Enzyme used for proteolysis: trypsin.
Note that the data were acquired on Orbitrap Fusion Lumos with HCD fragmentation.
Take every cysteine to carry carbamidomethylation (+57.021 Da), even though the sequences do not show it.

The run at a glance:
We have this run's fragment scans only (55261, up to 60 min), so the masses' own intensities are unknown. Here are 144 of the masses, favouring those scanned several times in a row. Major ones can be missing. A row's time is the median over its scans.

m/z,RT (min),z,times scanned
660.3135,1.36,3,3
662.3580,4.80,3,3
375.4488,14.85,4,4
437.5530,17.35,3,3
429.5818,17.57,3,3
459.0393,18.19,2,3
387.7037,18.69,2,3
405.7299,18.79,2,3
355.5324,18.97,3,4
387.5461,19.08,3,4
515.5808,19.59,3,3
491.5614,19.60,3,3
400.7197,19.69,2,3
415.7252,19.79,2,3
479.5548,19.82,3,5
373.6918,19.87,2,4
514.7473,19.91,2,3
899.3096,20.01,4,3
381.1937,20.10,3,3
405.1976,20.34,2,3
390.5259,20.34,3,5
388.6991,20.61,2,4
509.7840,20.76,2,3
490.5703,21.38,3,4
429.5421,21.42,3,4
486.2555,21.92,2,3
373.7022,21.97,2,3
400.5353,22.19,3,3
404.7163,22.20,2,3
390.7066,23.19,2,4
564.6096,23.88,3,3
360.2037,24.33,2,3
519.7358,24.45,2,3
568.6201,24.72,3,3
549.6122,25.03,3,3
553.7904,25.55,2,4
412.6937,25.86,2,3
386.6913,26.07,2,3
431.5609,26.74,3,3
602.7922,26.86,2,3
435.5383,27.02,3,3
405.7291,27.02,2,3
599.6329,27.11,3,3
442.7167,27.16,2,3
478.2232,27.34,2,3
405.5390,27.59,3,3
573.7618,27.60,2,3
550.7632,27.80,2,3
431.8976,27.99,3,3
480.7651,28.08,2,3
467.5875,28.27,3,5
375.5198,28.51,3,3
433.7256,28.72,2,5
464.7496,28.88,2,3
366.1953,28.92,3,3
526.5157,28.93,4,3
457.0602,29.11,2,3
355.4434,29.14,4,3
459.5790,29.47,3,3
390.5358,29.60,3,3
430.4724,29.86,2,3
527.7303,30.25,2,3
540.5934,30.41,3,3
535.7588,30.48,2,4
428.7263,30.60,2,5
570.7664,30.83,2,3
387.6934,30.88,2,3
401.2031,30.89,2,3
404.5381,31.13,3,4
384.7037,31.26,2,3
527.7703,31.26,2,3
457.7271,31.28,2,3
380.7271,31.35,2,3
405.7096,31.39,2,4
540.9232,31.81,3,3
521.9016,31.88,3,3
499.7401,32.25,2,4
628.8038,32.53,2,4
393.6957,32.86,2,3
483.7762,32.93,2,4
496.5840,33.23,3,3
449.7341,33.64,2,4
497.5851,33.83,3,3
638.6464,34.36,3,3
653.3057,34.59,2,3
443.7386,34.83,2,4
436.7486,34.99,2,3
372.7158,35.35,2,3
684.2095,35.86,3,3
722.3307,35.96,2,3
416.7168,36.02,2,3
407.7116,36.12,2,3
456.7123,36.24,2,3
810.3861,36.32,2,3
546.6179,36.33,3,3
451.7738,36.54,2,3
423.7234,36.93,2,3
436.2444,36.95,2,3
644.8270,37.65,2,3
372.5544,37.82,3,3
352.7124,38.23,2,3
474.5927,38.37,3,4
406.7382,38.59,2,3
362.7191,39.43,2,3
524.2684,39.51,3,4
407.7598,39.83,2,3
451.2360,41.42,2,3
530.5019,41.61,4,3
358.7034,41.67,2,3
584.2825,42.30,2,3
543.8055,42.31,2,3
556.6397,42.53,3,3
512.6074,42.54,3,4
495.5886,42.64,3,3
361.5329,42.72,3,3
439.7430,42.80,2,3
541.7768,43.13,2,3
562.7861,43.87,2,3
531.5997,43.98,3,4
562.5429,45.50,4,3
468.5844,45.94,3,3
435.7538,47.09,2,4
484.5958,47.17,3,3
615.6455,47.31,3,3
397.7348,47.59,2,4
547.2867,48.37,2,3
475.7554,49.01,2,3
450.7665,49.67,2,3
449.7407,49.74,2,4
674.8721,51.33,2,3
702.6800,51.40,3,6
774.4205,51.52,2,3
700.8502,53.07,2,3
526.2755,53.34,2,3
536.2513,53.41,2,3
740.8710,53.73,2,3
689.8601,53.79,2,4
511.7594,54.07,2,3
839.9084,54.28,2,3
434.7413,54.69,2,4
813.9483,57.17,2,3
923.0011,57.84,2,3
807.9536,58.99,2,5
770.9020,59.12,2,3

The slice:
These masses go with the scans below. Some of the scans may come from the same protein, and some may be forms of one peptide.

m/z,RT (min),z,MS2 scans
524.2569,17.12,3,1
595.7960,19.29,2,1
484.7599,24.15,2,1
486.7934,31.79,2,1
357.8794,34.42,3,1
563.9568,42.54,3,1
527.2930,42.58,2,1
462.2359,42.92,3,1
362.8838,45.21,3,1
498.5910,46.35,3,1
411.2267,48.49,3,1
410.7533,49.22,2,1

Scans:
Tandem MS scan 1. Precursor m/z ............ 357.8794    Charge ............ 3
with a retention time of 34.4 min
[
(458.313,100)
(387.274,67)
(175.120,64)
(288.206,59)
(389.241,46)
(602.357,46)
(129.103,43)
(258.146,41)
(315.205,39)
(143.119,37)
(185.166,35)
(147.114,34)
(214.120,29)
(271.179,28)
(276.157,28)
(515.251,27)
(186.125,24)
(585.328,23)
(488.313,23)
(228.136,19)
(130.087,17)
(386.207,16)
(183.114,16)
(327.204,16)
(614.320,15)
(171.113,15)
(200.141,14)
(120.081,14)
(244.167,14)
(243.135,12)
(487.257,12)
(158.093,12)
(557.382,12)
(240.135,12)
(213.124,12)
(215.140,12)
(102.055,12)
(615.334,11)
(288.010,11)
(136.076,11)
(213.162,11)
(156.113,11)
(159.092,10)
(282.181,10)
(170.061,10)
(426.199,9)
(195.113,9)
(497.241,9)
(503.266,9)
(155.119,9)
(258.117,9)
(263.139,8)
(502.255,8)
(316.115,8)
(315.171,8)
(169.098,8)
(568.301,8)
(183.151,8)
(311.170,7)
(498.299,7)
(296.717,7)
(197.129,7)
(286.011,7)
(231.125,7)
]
Plausible peptides:
* KADAEVAVLR - 0.99
Peak assignments: 458.313: y4 | 387.274: y3 | 175.120: y1 | 288.206: y2 | 271.179: y2-NH3 | 515.251: b5 | 386.207: b4 | 183.114: b2-NH3 | 614.320: b6 | 200.141: b2 | 487.257: a5 | 158.093: y1-NH3 | 557.382: y5 | 102.055: E immonium | 497.241: b5-H2O | 316.115: int(DAE) | 315.171: b3

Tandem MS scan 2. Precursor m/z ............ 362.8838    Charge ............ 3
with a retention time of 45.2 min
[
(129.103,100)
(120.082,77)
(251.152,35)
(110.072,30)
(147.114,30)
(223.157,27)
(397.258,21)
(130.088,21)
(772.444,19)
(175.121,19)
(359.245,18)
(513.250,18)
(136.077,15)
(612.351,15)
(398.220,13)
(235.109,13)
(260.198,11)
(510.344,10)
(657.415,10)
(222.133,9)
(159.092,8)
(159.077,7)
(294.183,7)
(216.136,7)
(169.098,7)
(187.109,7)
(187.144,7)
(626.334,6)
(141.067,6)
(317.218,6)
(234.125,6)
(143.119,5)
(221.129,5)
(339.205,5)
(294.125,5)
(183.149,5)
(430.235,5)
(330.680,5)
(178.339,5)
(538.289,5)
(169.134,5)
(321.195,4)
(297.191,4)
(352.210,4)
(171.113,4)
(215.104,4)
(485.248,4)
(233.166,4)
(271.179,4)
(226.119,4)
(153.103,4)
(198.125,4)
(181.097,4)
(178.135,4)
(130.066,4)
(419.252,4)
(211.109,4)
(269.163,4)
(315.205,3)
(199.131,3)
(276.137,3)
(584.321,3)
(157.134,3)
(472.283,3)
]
Plausible peptides:
* SKVDFLHIK - 0.99
Peak assignments: 129.103: y1-H2O | 120.082: F immonium | 110.072: H immonium | 147.114: y1 | 397.258: y3 | 130.088: y1-NH3 | 772.444: y6 | 513.250: int(DFLH) | 398.220: int(FLH) | 260.198: y2 | 510.344: y4 | 657.415: y5 | 216.136: b2 | 430.235: b4 | 297.191: b3-H2O | 198.125: b2-H2O | 315.205: b3 | 199.131: y3^2

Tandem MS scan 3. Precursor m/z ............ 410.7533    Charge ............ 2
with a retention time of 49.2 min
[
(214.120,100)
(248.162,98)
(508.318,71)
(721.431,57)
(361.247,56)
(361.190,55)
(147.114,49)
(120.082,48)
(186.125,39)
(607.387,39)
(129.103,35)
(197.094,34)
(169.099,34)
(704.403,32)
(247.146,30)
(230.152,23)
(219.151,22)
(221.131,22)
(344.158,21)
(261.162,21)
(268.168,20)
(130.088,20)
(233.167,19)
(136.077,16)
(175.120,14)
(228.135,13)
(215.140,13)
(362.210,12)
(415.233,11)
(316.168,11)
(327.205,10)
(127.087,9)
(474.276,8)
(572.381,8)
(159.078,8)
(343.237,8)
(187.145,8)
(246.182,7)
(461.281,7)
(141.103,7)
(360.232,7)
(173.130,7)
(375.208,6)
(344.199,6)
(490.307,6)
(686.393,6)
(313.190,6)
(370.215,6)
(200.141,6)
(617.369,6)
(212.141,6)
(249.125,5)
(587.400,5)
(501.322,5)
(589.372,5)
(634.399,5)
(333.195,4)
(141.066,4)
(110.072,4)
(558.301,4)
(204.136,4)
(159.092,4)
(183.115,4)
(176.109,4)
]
Plausible peptides:
* VNVFLTK - 0.99
Peak assignments: 214.120: b2 | 248.162: y2 | 508.318: y4 | 721.431: y6 | 361.247: y3 | 361.190: int(NVF) | 147.114: y1 | 120.082: F immonium | 186.125: a2 | 607.387: y5 | 129.103: y1-H2O | 197.094: b2-NH3 | 704.403: y6-NH3 | 247.146: int(VF) | 230.152: y2-H2O | 219.151: int(VF-CO) | 261.162: int(FL) | 130.088: y1-NH3 | 233.167: int(FL-CO) | 215.140: int(LT) | 362.210: int(FLT) | 474.276: int(NVFL) | 343.237: y3-H2O | 187.145: int(LT-CO) | 461.281: int(VFLT) | 360.232: int(VFL) | 344.199: int(FLT-H2O) | 490.307: y4-H2O | 313.190: b3 | 589.372: y5-H2O

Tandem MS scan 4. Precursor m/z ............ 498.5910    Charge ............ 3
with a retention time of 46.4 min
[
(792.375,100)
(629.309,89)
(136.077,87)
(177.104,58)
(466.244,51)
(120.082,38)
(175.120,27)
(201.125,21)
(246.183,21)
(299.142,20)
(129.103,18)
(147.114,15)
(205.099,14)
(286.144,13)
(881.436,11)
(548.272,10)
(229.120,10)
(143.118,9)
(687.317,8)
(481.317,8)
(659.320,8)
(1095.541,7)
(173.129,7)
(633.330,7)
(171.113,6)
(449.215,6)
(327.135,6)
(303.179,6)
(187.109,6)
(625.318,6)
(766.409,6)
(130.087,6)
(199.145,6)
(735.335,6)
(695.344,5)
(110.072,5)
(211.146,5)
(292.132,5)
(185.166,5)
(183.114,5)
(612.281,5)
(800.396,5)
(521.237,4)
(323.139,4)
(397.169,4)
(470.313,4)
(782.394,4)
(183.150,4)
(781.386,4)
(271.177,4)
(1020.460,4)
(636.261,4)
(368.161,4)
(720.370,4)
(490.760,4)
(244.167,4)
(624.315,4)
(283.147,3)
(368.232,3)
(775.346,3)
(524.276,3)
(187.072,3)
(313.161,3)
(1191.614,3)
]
Plausible peptides:
* VEGLDVDNKYDVK - 0.99
Peak assignments: 136.077: Y immonium | 201.125: a2 | 246.183: y2 | 129.103: y1-H2O | 147.114: y1 | 286.144: b3 | 881.436: y7 | 548.272: y9^2 | 229.120: b2 | 1095.541: y9 | 633.330: y11^2 | 766.409: y6 | 130.087: y1-NH3 | 521.237: int(DNKY) | 490.760: y8^2 | 524.276: y4

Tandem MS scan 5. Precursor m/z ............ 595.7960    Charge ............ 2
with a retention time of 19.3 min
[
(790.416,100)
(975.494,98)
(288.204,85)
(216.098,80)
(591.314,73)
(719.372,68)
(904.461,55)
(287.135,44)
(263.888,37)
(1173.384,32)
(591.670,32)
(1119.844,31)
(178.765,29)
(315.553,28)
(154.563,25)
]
Plausible peptides:
* TNANAQTSDLR - 0.99
Peak assignments: 790.416: y7 | 975.494: y9 | 288.204: y2 | 216.098: b2 | 591.314: y5 | 719.372: y6 | 904.461: y8 | 287.135: b3

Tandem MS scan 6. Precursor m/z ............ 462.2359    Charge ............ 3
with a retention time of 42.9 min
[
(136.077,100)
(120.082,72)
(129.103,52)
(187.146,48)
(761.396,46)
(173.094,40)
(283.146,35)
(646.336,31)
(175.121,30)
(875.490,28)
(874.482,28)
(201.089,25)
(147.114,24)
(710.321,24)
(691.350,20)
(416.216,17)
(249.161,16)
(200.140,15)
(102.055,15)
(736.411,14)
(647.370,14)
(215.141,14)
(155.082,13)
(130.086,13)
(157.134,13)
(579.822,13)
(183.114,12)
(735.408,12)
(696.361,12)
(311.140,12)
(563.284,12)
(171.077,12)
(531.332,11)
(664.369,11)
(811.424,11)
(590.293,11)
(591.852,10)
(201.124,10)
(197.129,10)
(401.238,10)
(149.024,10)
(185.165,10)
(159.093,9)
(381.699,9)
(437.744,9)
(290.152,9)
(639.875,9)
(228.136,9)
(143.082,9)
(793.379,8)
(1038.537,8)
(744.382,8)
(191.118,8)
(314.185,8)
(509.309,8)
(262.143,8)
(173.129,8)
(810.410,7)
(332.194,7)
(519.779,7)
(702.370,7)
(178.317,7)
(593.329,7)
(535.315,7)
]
Plausible peptides:
* AEFYLDTNQKR - 0.90
Peak assignments: 136.077: Y immonium | 120.082: F immonium | 761.396: y6 | 173.094: a2 | 175.121: y1 | 875.490: y7+i | 874.482: y7 | 201.089: b2 | 102.055: E immonium | 437.744: y7^2

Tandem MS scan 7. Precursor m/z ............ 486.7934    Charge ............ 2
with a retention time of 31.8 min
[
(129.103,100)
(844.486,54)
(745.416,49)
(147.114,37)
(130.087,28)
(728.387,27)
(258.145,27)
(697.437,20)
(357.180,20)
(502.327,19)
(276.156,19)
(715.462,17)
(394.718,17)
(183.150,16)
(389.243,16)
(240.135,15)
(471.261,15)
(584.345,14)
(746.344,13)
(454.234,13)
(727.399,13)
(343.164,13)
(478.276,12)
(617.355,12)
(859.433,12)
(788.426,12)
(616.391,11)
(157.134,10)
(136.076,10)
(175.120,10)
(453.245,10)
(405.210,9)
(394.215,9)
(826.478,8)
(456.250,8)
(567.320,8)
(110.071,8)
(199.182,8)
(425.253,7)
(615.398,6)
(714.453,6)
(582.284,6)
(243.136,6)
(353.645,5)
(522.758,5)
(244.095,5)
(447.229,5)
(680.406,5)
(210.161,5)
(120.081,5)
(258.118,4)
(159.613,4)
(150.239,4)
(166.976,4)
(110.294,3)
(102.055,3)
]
Plausible peptides:
* KVQDILEK - 0.99
Peak assignments: 129.103: y1-H2O | 844.486: y7 | 745.416: y6 | 147.114: y1 | 130.087: y1-NH3 | 728.387: y6-NH3 | 258.145: y2-H2O | 697.437: b6 | 357.180: int(QDI) | 502.327: y4 | 276.156: y2 | 389.243: y3 | 471.261: b4 | 584.345: b5 | 454.234: b4-NH3 | 727.399: y6-H2O | 343.164: int(VQD) | 478.276: prec-NH3^2 | 617.355: y5 | 453.245: b4-H2O | 826.478: b7 | 456.250: int(VQDI) | 567.320: b5-NH3 | 243.136: int(LE) | 244.095: int(QD) | 680.406: b6-NH3 | 210.161: b2-H2O | 102.055: E immonium

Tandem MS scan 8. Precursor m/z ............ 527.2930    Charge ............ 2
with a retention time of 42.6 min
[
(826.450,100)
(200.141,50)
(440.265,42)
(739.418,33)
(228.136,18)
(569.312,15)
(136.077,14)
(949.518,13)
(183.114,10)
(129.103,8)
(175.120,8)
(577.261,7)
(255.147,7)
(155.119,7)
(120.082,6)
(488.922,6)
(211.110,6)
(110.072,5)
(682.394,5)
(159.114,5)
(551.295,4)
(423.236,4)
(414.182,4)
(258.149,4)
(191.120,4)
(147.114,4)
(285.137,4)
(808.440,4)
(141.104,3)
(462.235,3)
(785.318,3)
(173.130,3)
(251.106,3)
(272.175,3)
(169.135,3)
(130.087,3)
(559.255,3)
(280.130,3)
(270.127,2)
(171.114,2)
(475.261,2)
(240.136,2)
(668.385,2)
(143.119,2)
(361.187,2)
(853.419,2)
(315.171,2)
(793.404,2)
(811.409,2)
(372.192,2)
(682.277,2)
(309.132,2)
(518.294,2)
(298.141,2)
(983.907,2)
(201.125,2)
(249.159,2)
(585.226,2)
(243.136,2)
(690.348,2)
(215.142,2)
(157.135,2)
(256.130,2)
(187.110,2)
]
Plausible peptides:
* NLSGIEPAPR - 0.99
Peak assignments: 826.450: y8 | 200.141: a2 | 440.265: y4 | 739.418: y7 | 228.136: b2 | 569.312: y5 | 183.114: int(LS-H2O) | 175.120: y1 | 255.147: y2-NH3 | 211.110: b2-NH3 | 682.394: y6 | 551.295: y5-H2O | 423.236: y4-NH3 | 258.149: int(LSG) | 808.440: y8-H2O | 173.130: int(LS-CO) | 272.175: y2 | 171.114: int(GI) | 240.136: int(LSG-H2O) | 143.119: int(GI-CO) | 315.171: b3 | 372.192: b4 | 518.294: prec-H2O^2 | 298.141: b3-NH3 | 201.125: int(LS) | 243.136: int(IE) | 215.142: int(IE-CO)

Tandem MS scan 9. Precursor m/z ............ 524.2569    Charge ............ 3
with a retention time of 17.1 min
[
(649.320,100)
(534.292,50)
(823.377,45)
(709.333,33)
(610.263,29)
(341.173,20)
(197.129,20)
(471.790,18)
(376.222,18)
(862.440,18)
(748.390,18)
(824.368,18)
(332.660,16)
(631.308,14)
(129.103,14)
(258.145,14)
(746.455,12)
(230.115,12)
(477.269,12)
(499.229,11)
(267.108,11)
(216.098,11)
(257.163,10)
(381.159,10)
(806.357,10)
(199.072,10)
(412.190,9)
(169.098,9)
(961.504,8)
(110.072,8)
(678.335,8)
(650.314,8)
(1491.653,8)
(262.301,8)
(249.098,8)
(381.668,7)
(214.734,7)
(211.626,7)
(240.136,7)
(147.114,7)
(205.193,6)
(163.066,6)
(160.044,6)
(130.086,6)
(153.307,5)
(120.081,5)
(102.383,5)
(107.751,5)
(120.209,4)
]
Plausible peptides:
* TNEHQVNVN[Deamidated]GTTQK - 0.99
Peak assignments: 649.320: y6 | 534.292: y5 | 823.377: b7 | 709.333: b6 | 610.263: b5 | 376.222: y3 | 862.440: y8 | 748.390: y7 | 631.308: y6-H2O | 129.103: y1-H2O | 258.145: y2-NH3 | 230.115: int(TQ) | 477.269: y4 | 267.108: int(EH) | 216.098: b2 | 257.163: y2-H2O | 806.357: b7-NH3 | 199.072: b2-NH3 | 412.190: b7^2 | 961.504: y9 | 110.072: H immonium | 678.335: y12^2 | 249.098: int(EH-H2O) | 147.114: y1 | 130.086: y1-NH3

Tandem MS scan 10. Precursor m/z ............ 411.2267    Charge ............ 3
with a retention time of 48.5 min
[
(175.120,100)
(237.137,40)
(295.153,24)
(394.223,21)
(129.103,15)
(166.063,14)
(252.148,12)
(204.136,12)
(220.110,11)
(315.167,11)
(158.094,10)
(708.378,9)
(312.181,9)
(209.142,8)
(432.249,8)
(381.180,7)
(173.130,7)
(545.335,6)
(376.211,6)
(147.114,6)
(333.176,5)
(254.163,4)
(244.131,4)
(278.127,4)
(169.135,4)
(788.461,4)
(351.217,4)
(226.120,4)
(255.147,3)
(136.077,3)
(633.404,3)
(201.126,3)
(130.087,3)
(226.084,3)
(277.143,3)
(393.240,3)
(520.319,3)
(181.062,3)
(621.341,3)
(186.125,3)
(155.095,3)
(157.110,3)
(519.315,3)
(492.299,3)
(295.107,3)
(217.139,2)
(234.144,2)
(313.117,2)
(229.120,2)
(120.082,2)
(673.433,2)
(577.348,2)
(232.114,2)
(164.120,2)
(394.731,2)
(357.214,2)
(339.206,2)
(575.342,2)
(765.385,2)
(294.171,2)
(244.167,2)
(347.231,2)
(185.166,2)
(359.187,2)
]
Plausible peptides:
* ENSLDKLVEGK - 0.90
Peak assignments: 129.103: y1-H2O | 204.136: y2 | 315.167: y3-H2O | 432.249: y4 | 545.335: y5 | 147.114: y1 | 333.176: y3 | 788.461: y7 | 130.087: y1-NH3 | 226.084: b2-H2O | 186.125: y2-H2O | 313.117: b3-H2O | 673.433: y6 | 394.731: y7^2

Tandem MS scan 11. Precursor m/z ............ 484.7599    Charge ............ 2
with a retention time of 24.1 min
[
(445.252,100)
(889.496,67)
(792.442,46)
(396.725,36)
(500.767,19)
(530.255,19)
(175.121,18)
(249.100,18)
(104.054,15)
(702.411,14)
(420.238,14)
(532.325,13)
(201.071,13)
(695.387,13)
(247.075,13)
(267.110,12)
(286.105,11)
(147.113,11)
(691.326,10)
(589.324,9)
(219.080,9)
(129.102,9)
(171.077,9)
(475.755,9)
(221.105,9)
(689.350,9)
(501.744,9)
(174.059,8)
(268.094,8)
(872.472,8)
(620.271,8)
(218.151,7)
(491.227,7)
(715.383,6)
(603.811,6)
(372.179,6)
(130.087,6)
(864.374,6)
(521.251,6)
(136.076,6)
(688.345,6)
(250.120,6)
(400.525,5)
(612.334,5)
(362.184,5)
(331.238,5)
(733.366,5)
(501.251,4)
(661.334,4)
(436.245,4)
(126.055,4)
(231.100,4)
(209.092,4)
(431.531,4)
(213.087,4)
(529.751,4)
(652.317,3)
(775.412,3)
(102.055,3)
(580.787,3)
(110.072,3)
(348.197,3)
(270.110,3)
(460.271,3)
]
Plausible peptides:
* EHIEELAK - 0.99
Peak assignments: 249.100: b2-H2O | 702.411: y6 | 420.238: y7^2 | 267.110: b2 | 147.113: y1 | 589.324: y5 | 129.102: y1-H2O | 475.755: prec-H2O^2 | 620.271: b5-H2O | 218.151: y2 | 491.227: b4-H2O | 130.087: y1-NH3 | 362.184: b3-H2O | 331.238: y3 | 733.366: b6-H2O | 102.055: a1 | 110.072: H immonium | 460.271: y4

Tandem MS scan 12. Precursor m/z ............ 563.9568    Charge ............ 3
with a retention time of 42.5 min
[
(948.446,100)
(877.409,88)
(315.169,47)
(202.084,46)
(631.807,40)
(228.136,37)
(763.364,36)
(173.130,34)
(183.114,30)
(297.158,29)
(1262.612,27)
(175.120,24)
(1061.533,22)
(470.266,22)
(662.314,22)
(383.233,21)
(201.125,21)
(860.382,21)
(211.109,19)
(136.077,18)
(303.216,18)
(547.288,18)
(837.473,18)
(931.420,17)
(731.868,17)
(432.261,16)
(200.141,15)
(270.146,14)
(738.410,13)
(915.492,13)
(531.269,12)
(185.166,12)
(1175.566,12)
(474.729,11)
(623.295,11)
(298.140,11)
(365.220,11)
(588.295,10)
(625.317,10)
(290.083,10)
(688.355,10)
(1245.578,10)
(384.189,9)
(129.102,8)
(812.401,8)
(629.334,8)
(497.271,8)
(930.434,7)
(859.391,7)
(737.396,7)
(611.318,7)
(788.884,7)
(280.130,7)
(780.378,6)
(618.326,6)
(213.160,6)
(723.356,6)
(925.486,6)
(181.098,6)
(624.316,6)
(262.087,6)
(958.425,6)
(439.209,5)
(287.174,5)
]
Plausible peptides:
* LNSISNLANTDDEKR - 0.99
Peak assignments: 948.446: y8 | 877.409: y7 | 315.169: b3 | 202.084: int(NS) | 631.807: y11^2 | 228.136: b2 | 763.364: y6 | 173.130: int(SI-CO) | 183.114: int(SI-H2O) | 297.158: b3-H2O | 1262.612: y11 | 175.120: y1 | 1061.533: y9 | 662.314: y5 | 201.125: int(SI) | 860.382: y7-NH3 | 211.109: b2-NH3 | 303.216: y2 | 547.288: y4 | 931.420: y8-NH3 | 731.868: y13^2 | 432.261: y3 | 200.141: a2 | 531.269: y9^2 | 1175.566: y10 | 474.729: y8^2 | 623.295: y11-NH3^2 | 298.140: b3-NH3 | 588.295: y10^2 | 688.355: y12^2 | 1245.578: y11-NH3 | 629.334: b6 | 497.271: b5-H2O | 930.434: y8-H2O | 859.391: y7-H2O | 611.318: b6-H2O | 788.884: y14^2 | 780.378: y14-NH3^2 | 723.356: y13-NH3^2 | 439.209: y7^2 | 287.174: a3

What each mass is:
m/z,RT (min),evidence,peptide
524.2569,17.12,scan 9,TNEHQVNVN[Deamidated]GTTQK
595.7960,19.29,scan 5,TNANAQTSDLR
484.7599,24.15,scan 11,EHIEELAK
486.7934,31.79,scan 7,KVQDILEK
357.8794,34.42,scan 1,KADAEVAVLR
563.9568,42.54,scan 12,LNSISNLANTDDEKR
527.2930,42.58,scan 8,NLSGIEPAPR
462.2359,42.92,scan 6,AEFYLDTNQKR
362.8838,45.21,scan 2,SKVDFLHIK
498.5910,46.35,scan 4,VEGLDVDNKYDVK
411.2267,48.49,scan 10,ENSLDKLVEGK
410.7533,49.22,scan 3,VNVFLTK